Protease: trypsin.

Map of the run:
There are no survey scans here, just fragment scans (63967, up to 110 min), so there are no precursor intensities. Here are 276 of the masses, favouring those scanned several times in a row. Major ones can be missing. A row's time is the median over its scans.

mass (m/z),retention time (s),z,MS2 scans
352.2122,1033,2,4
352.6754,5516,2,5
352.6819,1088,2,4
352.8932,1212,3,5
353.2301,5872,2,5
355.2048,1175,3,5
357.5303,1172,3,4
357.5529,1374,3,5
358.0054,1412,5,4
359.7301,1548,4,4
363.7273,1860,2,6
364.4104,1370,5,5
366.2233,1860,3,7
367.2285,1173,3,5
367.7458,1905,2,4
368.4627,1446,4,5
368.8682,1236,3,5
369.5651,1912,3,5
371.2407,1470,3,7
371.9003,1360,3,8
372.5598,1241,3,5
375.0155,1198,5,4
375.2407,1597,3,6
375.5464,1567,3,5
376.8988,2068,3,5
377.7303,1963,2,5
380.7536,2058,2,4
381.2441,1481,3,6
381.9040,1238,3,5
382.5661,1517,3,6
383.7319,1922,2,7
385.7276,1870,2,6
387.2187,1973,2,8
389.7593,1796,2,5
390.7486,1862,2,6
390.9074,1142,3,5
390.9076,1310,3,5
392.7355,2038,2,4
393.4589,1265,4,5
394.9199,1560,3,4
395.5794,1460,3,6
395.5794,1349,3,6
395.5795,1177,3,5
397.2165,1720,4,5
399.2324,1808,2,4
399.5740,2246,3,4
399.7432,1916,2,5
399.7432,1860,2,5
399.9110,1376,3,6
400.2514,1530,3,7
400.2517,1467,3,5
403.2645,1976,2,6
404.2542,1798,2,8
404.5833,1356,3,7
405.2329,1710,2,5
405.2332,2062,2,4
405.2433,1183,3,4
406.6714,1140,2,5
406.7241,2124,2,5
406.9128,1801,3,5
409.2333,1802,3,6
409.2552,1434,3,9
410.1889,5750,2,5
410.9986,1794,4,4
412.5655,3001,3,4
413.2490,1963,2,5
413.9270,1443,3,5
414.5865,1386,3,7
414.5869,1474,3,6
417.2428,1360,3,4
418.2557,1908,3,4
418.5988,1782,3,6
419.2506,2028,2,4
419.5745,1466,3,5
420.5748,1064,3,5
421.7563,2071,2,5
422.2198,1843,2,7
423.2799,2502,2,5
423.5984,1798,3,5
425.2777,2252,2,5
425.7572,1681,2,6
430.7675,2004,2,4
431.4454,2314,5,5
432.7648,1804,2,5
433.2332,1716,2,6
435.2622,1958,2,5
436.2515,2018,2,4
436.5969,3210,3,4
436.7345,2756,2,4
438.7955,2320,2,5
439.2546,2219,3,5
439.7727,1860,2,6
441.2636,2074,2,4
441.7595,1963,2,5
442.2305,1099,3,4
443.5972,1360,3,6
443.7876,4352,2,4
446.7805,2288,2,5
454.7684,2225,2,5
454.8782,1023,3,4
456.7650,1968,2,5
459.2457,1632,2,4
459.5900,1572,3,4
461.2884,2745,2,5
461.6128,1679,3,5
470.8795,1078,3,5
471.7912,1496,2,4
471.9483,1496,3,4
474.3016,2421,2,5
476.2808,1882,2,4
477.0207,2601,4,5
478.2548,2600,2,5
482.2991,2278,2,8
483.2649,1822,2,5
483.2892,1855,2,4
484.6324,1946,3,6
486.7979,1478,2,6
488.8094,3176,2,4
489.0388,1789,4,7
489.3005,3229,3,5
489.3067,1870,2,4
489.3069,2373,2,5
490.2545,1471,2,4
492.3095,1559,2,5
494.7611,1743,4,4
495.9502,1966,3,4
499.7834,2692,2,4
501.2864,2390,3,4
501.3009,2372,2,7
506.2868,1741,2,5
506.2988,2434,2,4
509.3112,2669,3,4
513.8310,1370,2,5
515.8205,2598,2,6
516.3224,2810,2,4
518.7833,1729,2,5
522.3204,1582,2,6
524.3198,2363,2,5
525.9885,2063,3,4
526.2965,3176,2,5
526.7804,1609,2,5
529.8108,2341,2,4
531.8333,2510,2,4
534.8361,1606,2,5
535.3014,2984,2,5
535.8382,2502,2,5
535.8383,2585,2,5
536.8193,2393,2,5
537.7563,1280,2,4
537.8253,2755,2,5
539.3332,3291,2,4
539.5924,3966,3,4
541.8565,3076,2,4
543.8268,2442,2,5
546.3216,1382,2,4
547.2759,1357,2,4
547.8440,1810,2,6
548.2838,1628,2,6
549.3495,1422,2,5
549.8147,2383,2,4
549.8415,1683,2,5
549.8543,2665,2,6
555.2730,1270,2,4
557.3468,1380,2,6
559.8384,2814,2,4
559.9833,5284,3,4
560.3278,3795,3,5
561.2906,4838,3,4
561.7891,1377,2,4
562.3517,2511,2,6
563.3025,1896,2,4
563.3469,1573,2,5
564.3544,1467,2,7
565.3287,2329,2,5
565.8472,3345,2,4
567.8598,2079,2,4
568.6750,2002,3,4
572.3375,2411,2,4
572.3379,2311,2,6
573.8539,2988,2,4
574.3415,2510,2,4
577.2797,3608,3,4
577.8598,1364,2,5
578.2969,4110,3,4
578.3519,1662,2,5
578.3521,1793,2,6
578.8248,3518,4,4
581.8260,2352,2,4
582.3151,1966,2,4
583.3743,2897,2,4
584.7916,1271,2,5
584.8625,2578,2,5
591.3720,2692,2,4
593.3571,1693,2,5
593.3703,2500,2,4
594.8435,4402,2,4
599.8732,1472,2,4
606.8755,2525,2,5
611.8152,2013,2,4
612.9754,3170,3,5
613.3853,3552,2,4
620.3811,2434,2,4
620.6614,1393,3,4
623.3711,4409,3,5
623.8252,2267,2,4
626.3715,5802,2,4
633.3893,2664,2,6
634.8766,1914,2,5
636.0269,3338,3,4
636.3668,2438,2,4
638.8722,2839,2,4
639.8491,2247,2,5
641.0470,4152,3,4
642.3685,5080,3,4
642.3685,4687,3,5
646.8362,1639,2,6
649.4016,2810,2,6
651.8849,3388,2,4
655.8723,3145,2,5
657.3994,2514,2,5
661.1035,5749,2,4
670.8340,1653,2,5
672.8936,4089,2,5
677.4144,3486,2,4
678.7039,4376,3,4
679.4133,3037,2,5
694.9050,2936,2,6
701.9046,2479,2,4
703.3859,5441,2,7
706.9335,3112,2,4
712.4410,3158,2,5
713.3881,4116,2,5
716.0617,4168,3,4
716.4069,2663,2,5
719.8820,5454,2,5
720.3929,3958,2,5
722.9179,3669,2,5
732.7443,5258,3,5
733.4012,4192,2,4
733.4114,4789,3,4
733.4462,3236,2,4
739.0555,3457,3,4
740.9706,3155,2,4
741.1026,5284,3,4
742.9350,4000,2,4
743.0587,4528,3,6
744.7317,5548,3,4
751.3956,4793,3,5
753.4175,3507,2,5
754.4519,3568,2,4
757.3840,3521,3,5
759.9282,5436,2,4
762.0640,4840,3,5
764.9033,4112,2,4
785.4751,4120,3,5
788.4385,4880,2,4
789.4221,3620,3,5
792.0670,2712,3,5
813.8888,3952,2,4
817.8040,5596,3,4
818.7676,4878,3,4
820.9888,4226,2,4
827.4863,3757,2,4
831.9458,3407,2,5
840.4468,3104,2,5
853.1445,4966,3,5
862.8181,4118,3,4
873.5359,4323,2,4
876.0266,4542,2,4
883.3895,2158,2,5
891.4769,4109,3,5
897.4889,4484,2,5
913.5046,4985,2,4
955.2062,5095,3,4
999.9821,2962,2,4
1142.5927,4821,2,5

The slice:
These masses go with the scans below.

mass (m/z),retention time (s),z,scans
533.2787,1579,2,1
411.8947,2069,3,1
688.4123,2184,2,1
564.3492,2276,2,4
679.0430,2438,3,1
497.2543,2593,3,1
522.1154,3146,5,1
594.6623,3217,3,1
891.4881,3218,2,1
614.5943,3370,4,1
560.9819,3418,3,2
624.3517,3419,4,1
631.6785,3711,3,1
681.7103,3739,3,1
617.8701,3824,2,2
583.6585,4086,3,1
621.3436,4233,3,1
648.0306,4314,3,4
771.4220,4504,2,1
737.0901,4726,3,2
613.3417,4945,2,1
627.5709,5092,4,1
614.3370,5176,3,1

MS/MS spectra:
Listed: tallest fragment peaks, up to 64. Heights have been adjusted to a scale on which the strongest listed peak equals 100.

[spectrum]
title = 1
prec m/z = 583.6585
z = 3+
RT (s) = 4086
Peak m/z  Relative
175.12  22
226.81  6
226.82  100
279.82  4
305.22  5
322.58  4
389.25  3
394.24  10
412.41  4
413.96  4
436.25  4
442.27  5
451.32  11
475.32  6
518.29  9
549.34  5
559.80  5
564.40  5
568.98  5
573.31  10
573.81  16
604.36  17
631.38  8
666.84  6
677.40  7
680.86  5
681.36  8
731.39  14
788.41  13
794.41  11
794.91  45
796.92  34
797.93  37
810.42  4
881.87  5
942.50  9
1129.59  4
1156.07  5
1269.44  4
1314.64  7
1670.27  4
Annotation: 175.12: y1, 389.25: y3, 518.29: y4, 631.38: y5, 394.24: y6^2, 573.31: y9^2, 475.32: b2, 604.36: b3, 559.80: b7^2, 680.86: b9^2, 731.39: b10^2, 942.50: y8-17, 1314.64: y11-17, 305.22: whole tag
Top hit: [TMTpro]-LGEWGDRIETIR (confidence 0.99)

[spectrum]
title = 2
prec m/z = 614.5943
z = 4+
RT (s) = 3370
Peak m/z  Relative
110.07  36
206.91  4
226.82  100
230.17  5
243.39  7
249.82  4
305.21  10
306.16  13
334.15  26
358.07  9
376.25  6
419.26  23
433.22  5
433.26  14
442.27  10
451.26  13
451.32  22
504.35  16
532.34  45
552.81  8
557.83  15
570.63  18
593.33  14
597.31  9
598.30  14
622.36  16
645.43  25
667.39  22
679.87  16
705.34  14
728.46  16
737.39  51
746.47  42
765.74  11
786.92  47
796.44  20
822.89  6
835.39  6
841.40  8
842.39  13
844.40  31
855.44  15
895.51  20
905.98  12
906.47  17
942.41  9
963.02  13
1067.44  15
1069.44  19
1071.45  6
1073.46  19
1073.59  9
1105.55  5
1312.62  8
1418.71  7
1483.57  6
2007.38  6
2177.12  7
Annotation: 557.83: y7^2, 622.36: y8^2, 679.87: y9^2, 737.39: y10^2, 786.92: y11^2, 855.44: y12^2, 570.63: y12^3, 905.98: y13^2, 419.26: b2, 532.34: b3, 645.43: b4, 746.47: b5, 442.27: b6^2, 728.46: b5-18, 433.26: b6-18^2, 504.35: a3, 110.07: H immonium, 305.21: whole tag, 906.47: y13^2 13C
Top hit: [TMTpro]-GGILTHVDDEERHK[TMTpro]AGI (confidence 0.99)

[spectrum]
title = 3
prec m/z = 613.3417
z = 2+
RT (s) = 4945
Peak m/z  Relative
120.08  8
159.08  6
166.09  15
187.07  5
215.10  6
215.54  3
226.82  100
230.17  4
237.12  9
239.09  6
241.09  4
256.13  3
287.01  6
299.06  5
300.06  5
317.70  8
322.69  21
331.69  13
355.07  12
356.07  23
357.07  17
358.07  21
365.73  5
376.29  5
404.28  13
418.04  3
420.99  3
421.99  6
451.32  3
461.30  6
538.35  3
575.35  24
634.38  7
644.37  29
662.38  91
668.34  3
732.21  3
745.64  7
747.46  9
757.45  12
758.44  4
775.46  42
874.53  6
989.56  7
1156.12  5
Annotation: 166.09: y1, 237.12: y2, 404.28: b1, 461.30: b2, 575.35: b3, 662.38: b4, 775.46: b5, 874.53: b6, 989.56: b7, 644.37: b4-18, 757.45: b5-18, 758.44: b5-17, 376.29: a1, 634.38: a4, 747.46: a5, 159.08: internal DA-28, 187.07: internal DA, 215.10: internal VD, 120.08: F immonium
Top hit: [TMTpro]-VGNSLVDAF (confidence 0.99)

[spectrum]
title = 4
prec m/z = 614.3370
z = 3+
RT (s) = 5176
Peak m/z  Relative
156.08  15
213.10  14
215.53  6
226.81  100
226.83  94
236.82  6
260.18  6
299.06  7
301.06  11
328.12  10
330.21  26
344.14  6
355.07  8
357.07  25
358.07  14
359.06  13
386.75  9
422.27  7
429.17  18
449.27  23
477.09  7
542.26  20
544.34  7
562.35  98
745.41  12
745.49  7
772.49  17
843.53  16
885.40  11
Annotation: 156.08: y1, 213.10: y2, 328.12: y3, 429.17: y4, 542.26: y5, 885.40: y8, 449.27: b2, 562.35: b3, 772.49: b5, 843.53: b6, 544.34: b3-18, 344.14: internal DEV
Top hit: [TMTpro]-GSLPIALDEVITDGH (confidence 0.99)

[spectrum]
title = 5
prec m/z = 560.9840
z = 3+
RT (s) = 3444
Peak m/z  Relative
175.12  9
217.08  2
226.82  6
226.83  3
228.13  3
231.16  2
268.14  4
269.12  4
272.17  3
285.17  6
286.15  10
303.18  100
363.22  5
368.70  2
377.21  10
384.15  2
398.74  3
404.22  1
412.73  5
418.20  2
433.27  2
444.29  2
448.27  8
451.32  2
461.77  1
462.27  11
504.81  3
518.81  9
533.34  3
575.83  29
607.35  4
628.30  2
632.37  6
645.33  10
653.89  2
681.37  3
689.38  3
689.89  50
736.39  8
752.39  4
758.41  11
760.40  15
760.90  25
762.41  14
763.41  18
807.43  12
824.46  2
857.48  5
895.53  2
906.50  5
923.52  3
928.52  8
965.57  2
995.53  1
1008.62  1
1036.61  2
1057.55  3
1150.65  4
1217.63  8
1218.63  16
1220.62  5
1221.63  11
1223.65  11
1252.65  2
Annotation: 175.12: y1, 303.18: y2, 418.20: y3, 645.33: y5, 758.41: y6, 857.48: y7, 928.52: y8, 1057.55: y9, 1220.62: y10, 231.16: b1^2, 377.21: b3^2, 824.46: b4, 412.73: b4^2, 923.52: b5, 462.27: b5^2, 1036.61: b6, 518.81: b6^2, 1150.65: b7, 575.83: b7^2, 632.37: b8^2, 689.89: b9^2, 285.17: y2-18, 286.15: y2-17, 628.30: y5-17, 607.35: b2-17, 736.39: b3-17, 368.70: b3-17^2, 807.43: b4-17, 404.22: b4-17^2, 906.50: b5-17, 681.37: b9-17^2, 895.53: a5, 1008.62: a6, 228.13: internal LN
Top hit: [TMTpro]-RYEAVLNLDQR (confidence 0.99)

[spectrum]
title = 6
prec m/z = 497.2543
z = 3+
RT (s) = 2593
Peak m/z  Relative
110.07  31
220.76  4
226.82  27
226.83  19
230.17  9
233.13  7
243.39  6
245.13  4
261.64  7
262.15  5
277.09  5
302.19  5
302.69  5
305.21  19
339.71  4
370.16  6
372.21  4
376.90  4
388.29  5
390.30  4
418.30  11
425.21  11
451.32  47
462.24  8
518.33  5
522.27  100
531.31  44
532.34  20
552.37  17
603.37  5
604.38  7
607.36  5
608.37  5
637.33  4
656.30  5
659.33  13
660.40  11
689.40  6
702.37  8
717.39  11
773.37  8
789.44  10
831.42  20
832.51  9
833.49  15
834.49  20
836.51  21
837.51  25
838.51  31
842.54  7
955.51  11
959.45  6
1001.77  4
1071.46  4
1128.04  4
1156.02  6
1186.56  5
Annotation: 262.15: y2, 425.21: y3, 522.27: y4, 261.64: y4^2, 659.33: y5, 773.37: y6, 959.45: y7, 531.31: b2, 717.39: b3, 245.13: y2-17, 1071.46: y8-17, 689.40: a3, 110.07: H immonium, 305.21: whole tag
Top hit: [TMTpro]-PEWNHPYSR (confidence 0.99)

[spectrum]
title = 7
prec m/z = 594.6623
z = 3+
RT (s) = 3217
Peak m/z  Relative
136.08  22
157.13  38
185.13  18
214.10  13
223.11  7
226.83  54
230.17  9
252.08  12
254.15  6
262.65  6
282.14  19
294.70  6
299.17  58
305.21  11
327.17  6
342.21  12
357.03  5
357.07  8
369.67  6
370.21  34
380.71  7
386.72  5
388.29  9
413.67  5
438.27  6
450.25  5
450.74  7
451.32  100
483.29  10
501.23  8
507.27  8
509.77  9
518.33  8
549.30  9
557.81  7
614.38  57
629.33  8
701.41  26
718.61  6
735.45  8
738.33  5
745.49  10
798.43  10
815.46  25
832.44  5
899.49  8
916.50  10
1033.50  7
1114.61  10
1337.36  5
Annotation: 451.32: y1, 614.38: y2, 701.41: y3, 815.46: y4, 916.50: y5, 1114.61: y7, 557.81: y7^2, 185.13: b2, 299.17: b3, 370.21: b4, 483.29: b5, 798.43: y4-17, 899.49: y5-17, 549.30: y7-17^2, 282.14: b3-17, 157.13: a2, 342.21: a4, 501.23: internal PTTNS, 136.08: Y immonium, 305.21: whole tag
Top hit: AINALANPTTNSYK[TMTpro] (confidence 0.99)

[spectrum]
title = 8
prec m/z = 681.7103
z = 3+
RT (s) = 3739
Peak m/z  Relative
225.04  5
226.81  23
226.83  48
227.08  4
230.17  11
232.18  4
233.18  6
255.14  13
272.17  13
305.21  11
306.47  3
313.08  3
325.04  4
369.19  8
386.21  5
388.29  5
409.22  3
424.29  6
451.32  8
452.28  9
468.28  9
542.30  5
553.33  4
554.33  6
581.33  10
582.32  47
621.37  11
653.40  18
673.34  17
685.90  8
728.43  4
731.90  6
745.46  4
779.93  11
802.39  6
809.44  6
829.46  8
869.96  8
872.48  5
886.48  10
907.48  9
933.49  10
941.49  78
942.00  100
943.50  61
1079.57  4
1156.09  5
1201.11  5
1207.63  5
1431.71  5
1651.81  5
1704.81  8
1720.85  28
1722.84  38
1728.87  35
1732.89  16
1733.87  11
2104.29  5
Annotation: 272.17: y2, 386.21: y3, 542.30: y5, 673.34: y6, 802.39: y7, 731.90: y10^2, 452.28: b1, 581.33: b2, 809.44: b4, 621.37: b5^2, 685.90: b6^2, 779.93: b8^2, 829.46: b9^2, 886.48: b10^2, 255.14: y2-17, 369.19: y3-17, 424.29: a1, 553.33: a2, 305.21: whole tag
Top hit: [TMTpro]-FEVEK[TMTpro]EMGVNPR (confidence 0.99)

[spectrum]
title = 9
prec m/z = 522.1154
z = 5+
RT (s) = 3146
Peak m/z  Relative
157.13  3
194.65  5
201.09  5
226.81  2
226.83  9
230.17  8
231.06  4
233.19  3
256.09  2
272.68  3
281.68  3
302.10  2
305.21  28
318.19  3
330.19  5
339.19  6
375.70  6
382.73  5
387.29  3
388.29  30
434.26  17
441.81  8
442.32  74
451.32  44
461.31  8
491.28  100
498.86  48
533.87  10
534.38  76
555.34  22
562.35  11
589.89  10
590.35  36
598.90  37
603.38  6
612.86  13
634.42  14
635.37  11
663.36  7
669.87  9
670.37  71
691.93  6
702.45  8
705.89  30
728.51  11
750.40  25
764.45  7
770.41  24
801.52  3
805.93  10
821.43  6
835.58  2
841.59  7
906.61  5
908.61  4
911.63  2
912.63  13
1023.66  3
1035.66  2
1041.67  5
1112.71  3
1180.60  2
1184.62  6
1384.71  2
Annotation: 451.32: y1, 442.32: y2^2, 498.86: y3^2, 534.38: y4^2, 598.90: y5^2, 634.42: y6^2, 691.93: y7^2, 434.26: b1, 491.28: b2, 590.35: b3, 555.34: b5^2, 612.86: b6^2, 670.37: b7^2, 705.89: b8^2, 770.41: b9^2, 805.93: b10^2, 589.89: y5-18^2, 562.35: a3, 201.09: internal AE, 231.06: internal DD, 302.10: internal DDA, 635.37: internal SK[TMTpro]D, 663.36: internal K[TMTpro]DD, 750.40: internal SK[TMTpro]DD, 305.21: whole tag
Top hit: [TMTpro]-EGVSK[TMTpro]DDAEALK[TMTpro]K[TMTpro] (confidence 0.99)
Probably co-isolated: [TMTpro]-QAVVVPESK[TMTpro]/3 at m/z 522.32, with 603.38: b3, 702.45: b4, 764.45: y4, 801.52: b5

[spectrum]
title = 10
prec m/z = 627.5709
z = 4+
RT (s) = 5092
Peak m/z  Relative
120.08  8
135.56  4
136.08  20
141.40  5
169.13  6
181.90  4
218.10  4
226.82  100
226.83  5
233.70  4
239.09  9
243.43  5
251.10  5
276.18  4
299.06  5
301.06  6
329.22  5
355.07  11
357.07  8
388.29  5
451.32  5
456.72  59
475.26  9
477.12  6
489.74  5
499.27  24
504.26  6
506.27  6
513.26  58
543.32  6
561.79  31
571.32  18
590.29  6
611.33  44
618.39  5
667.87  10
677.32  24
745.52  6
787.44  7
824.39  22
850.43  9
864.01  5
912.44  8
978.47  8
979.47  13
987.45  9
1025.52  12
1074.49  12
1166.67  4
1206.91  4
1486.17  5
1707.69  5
Annotation: 475.26: y4, 590.29: y5, 677.32: y6, 824.39: y7, 987.45: y8, 1074.49: y9, 571.32: b2, 912.44: b5, 456.72: b5^2, 1025.52: b6, 513.26: b6^2, 561.79: b7^2, 611.33: b8^2, 667.87: b9^2, 504.26: b6-18^2, 543.32: a2, 251.10: internal SY, 120.08: F immonium, 136.08: Y immonium
Top hit: [TMTpro]-EHPEDIPVLVSYFSDNVSR (confidence 0.99)

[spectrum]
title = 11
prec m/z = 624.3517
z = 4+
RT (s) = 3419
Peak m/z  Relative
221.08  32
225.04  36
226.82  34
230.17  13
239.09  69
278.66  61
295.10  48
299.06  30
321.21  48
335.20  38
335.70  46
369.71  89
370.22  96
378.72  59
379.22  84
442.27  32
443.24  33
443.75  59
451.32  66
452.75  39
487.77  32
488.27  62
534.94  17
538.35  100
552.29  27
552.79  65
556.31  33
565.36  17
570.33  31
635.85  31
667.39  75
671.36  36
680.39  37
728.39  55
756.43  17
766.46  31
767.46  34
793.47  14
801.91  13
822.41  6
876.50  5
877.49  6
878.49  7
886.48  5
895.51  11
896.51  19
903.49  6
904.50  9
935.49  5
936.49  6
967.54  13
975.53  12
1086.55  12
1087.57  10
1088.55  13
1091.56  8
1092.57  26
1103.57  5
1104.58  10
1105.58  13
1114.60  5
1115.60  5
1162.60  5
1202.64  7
Annotation: none
Top hit: unknown

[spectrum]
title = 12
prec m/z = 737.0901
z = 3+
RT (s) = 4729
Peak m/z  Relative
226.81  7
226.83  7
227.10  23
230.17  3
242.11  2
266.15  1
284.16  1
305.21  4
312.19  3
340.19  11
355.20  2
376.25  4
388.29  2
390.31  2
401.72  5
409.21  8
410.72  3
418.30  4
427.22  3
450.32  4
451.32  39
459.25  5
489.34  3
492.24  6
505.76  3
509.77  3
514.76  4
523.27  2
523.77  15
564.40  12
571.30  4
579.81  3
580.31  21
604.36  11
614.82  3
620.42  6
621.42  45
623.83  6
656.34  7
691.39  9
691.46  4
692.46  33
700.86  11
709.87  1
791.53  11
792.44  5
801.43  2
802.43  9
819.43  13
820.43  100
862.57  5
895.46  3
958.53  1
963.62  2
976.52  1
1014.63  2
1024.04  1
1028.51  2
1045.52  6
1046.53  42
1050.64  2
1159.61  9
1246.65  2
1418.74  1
Annotation: 451.32: y1, 564.40: y2, 621.42: y3, 692.46: y4, 791.53: y5, 862.57: y6, 963.62: y7, 1050.64: y8, 376.25: b1, 489.34: b2, 604.36: b3, 691.39: b4, 820.43: b5, 1046.53: b7, 1159.61: b8, 1246.65: b9, 1418.74: b11, 802.43: b5-18, 792.44: a5, 227.10: internal EP, 340.19: internal PEL, 427.22: internal PELS, 305.21: whole tag
Top hit: [TMTpro]-ALDSEPELSTAVAGLK[TMTpro] (confidence 0.99)

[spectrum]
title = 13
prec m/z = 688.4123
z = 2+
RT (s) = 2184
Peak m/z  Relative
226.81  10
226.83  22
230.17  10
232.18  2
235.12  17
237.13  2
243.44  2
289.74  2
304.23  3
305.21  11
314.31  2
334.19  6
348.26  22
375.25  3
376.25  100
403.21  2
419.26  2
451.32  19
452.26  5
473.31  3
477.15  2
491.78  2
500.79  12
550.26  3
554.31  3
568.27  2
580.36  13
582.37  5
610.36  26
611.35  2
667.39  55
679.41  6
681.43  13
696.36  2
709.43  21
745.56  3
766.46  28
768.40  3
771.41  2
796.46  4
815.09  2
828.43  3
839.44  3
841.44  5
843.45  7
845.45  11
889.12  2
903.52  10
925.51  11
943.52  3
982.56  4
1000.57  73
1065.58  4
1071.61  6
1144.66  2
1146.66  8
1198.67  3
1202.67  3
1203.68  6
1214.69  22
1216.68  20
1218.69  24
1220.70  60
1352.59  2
Annotation: 451.32: y1, 580.36: y2, 667.39: y3, 766.46: y4, 903.52: y5, 452.26: y5^2, 1000.57: y6, 500.79: y6^2, 376.25: b1, 473.31: b2, 610.36: b3, 709.43: b4, 796.46: b5, 925.51: b6, 982.56: y6-18, 491.78: y6-18^2, 348.26: a1, 582.37: a3, 681.43: a4, 679.41: prec-18^2, 235.12: internal PH, 237.13: internal HV, 334.19: internal PHV, 550.26: internal PHVSE, 305.21: whole tag
Top hit: [TMTpro]-APHVSEK[TMTpro] (confidence 0.99)

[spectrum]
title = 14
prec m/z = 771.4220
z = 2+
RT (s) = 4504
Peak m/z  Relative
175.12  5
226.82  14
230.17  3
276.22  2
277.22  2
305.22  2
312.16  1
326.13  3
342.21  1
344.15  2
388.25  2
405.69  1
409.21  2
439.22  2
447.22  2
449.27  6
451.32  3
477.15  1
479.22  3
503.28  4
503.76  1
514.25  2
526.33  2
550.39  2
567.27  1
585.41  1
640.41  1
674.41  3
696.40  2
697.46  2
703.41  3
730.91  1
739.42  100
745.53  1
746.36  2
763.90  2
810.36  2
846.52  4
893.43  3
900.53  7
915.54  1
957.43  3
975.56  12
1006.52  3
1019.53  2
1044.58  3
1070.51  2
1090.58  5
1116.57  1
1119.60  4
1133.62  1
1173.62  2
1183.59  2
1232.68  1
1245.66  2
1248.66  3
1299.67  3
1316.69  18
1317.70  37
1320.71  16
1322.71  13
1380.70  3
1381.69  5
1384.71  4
Annotation: 175.12: y1, 585.41: y5, 846.52: y7, 975.56: y8, 1090.58: y9, 567.27: b2, 810.36: b4, 957.43: b5, 1070.51: b6, 1183.59: b7, 342.21: y3-17, 503.28: b2-64, 746.36: b4-64, 893.43: b5-64, 1006.52: b6-64, 1119.60: b7-64, 1232.68: b8-64, 739.42: prec-64^2, 305.22: whole tag
Top hit: [TMTpro]-M[Oxidation]DENFLLIAR (confidence 0.90)

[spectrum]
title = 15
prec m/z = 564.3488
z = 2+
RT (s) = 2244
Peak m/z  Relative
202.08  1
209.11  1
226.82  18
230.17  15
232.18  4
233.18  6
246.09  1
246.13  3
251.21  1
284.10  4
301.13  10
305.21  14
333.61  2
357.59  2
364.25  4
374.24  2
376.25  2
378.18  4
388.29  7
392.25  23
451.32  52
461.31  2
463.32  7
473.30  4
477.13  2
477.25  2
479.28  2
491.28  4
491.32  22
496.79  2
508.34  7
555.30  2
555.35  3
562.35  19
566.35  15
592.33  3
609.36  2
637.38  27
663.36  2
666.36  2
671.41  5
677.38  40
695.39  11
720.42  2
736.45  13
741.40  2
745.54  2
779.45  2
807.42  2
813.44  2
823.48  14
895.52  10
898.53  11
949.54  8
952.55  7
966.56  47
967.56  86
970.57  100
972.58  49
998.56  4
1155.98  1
Annotation: none
Top hit: not identified

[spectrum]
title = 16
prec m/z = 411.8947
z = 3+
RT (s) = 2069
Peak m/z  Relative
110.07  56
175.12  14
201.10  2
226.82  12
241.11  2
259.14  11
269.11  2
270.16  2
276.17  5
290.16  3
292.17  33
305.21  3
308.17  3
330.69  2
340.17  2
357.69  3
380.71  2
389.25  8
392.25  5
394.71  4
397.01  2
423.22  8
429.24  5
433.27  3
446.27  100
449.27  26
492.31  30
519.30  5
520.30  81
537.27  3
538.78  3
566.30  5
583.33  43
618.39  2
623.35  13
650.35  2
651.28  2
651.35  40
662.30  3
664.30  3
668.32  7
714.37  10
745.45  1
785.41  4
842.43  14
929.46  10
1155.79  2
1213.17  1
Annotation: 175.12: y1, 276.17: y2, 389.25: y3, 446.27: y4, 583.33: y5, 292.17: y5^2, 714.37: y6, 357.69: y6^2, 785.41: y7, 842.43: y8, 392.25: b1, 449.27: b2, 520.30: b3, 651.35: b4, 394.71: b5^2, 423.22: b6^2, 259.14: y2-17, 429.24: y4-17, 566.30: y5-17, 492.31: a3, 623.35: a4, 241.11: internal MH-28, 269.11: internal MH, 308.17: internal HGL, 110.07: H immonium, 305.21: whole tag
Top hit: [TMTpro]-SGAMHGLTR (confidence 0.99)

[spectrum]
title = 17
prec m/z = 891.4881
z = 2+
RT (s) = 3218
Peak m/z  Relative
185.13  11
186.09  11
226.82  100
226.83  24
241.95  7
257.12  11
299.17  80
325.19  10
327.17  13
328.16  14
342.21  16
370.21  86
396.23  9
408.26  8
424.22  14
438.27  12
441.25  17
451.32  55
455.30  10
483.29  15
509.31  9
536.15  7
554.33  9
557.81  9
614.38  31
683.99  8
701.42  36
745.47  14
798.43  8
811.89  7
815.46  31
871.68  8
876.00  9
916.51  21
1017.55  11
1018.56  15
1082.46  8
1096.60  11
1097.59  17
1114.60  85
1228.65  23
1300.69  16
Same neutral mass as scan 7, in a different charge state and at about the same time. Recurring here: that scan's b5, y1, y2, y3, y4, y5, y7 and y7^2.
Annotation: 451.32: y1, 614.38: y2, 701.42: y3, 815.46: y4, 916.51: y5, 1017.55: y6, 1114.60: y7, 557.81: y7^2, 1228.65: y8, 185.13: b2, 299.17: b3, 370.21: b4, 483.29: b5, 554.33: b6, 798.43: y4-17, 1096.60: y7-18, 342.21: a4, 455.30: a5, 186.09: internal NA, 396.23: internal LANP
Top hit: AINALANPTTNSYK[TMTpro] (confidence 0.99)

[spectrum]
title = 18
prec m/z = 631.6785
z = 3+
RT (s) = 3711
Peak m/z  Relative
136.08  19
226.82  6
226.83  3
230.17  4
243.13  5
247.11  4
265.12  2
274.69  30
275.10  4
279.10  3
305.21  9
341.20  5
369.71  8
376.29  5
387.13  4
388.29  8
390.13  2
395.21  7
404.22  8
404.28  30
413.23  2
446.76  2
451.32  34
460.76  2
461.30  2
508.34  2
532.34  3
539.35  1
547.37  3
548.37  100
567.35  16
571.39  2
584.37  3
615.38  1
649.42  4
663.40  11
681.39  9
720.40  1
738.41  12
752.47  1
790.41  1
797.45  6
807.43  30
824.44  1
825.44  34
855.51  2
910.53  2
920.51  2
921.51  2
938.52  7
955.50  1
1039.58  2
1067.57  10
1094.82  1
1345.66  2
Annotation: 451.32: y1, 548.37: y2, 274.69: y2^2, 663.40: y3, 955.50: y5, 404.28: b1, 567.35: b2, 681.39: b3, 738.41: b4, 825.44: b5, 938.52: b6, 1067.57: b7, 1345.66: b9, 720.40: b4-18, 807.43: b5-18, 920.51: b6-18, 376.29: a1, 539.35: a2, 797.45: a5, 910.53: a6, 1039.58: a7, 243.13: internal LE, 279.10: internal YD, 136.08: Y immonium, 305.21: whole tag, 921.51: b6-18 13C
Top hit: [TMTpro]-VYNGSLEYDPK[TMTpro] (confidence 0.99)

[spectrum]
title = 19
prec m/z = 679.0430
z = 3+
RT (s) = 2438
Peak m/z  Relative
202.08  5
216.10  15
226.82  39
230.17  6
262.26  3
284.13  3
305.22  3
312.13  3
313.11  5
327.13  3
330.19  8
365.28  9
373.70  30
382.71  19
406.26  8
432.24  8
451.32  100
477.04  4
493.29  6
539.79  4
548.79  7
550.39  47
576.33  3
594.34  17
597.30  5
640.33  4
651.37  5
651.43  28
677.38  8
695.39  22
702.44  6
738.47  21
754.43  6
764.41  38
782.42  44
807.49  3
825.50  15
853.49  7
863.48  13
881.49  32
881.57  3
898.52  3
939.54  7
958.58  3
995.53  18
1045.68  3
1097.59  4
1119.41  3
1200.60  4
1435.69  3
Annotation: 451.32: y1, 550.39: y2, 651.43: y3, 738.47: y4, 825.50: y5, 939.54: y6, 406.26: b1, 493.29: b2, 594.34: b3, 695.39: b4, 782.42: b5, 881.49: b6, 995.53: b7, 807.49: y5-18, 576.33: b3-18, 677.38: b4-18, 764.41: b5-18, 863.48: b6-18, 754.43: a5, 853.49: a6, 202.08: internal NS, 216.10: internal NT, 305.22: whole tag
Top hit: [TMTpro]-TSTTSVNTNSSTVK[TMTpro] (confidence 0.99)

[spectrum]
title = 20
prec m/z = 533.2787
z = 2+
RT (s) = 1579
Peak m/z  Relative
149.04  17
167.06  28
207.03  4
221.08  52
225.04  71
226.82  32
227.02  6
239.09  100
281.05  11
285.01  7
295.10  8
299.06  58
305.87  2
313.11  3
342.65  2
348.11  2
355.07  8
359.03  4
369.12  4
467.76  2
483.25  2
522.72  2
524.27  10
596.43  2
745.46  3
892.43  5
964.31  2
Annotation: none
Top hit: unassigned

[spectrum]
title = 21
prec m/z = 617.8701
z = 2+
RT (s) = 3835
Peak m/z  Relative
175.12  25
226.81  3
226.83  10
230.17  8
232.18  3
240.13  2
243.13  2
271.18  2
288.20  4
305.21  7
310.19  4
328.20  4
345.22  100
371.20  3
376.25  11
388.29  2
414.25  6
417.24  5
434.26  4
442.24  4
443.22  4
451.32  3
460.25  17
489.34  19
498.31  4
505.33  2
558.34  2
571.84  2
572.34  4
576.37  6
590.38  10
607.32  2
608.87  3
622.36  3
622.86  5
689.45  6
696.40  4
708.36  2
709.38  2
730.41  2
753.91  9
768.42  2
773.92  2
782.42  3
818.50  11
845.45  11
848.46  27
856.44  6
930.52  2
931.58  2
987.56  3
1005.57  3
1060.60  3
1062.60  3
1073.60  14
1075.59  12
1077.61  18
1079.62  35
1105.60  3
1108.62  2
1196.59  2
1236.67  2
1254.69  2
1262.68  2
Annotation: 175.12: y1, 417.24: y3, 730.41: y6, 505.33: b2, 576.37: b3, 689.45: b4, 818.50: b5, 931.58: b6, 1060.60: b7, 608.87: prec-18^2, 305.21: whole tag
Top hit: [TMTpro]-SLALEIER (confidence 0.90)

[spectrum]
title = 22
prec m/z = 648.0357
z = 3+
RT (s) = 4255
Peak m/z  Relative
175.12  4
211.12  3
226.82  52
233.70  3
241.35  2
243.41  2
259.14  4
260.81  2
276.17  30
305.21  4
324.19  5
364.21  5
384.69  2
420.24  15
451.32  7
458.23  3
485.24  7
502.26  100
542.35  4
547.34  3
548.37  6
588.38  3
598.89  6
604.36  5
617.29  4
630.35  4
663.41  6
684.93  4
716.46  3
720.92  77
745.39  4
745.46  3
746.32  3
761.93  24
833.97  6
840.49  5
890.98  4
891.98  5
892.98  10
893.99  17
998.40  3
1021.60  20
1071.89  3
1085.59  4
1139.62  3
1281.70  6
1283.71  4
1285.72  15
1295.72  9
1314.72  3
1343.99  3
Annotation: 175.12: y1, 276.17: y2, 502.26: y4, 617.29: y5, 746.32: y6, 1295.72: y11, 761.93: y13^2, 420.24: b1, 324.19: b3^2, 542.35: b7^2, 598.89: b8^2, 663.41: b9^2, 720.92: b10^2, 833.97: b12^2, 259.14: y2-17, 485.24: y4-17, 630.35: b3-17, 364.21: b4-17^2, 840.49: b5-17, 305.21: whole tag
Top hit: [TMTpro]-DARPLLLIEDPETR (confidence 0.99)

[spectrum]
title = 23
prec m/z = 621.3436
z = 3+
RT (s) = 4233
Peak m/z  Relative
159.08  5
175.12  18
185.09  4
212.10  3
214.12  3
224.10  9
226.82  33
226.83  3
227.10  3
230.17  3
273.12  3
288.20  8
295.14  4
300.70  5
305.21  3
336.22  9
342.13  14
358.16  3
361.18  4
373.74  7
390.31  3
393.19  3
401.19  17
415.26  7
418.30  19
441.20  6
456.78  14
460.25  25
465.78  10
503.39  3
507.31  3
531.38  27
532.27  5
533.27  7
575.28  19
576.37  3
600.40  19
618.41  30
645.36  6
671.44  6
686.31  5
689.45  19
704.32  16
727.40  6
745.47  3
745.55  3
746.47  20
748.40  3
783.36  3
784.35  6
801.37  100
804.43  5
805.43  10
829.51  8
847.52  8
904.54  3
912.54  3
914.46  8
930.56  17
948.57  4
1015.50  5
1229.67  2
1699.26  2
Annotation: 175.12: y1, 361.18: y3, 460.25: y4, 575.28: y5, 704.32: y6, 801.37: y7, 401.19: y7^2, 914.46: y8, 1015.50: y9, 418.30: b1, 531.38: b2, 618.41: b3, 689.45: b4, 746.47: b5, 847.52: b6, 948.57: b7, 273.12: y2-17, 686.31: y6-18, 783.36: y7-18, 784.35: y7-17, 600.40: b3-18, 671.44: b4-18, 829.51: b6-18, 930.56: b7-18, 390.31: a1, 503.39: a2, 159.08: internal SA, 227.10: internal PE, 342.13: internal PED, 441.20: internal PEDV, 305.21: whole tag
Top hit: [TMTpro]-LISAGTTLPEDVADR (confidence 0.99)

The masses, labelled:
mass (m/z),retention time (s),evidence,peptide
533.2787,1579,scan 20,unlabelled
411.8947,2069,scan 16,[TMTpro]-SGAMHGLTR
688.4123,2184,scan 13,[TMTpro]-APHVSEK[TMTpro]
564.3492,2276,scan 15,unlabelled
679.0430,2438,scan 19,[TMTpro]-TSTTSVNTNSSTVK[TMTpro]
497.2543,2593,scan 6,[TMTpro]-PEWNHPYSR
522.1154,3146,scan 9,[TMTpro]-EGVSK[TMTpro]DDAEALK[TMTpro]K[TMTpro]
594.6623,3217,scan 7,AINALANPTTNSYK[TMTpro]
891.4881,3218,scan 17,AINALANPTTNSYK[TMTpro]
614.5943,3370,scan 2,[TMTpro]-GGILTHVDDEERHK[TMTpro]AGI
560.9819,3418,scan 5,[TMTpro]-RYEAVLNLDQR
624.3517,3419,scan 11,unlabelled
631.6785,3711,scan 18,[TMTpro]-VYNGSLEYDPK[TMTpro]
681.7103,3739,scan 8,[TMTpro]-FEVEK[TMTpro]EMGVNPR
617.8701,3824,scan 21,[TMTpro]-SLALEIER
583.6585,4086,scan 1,[TMTpro]-LGEWGDRIETIR
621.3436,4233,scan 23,[TMTpro]-LISAGTTLPEDVADR
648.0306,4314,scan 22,[TMTpro]-DARPLLLIEDPETR
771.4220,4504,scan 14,[TMTpro]-M[Oxidation]DENFLLIAR
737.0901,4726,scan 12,[TMTpro]-ALDSEPELSTAVAGLK[TMTpro]
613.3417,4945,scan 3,[TMTpro]-VGNSLVDAF
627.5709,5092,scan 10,[TMTpro]-EHPEDIPVLVSYFSDNVSR
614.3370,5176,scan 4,[TMTpro]-GSLPIALDEVITDGH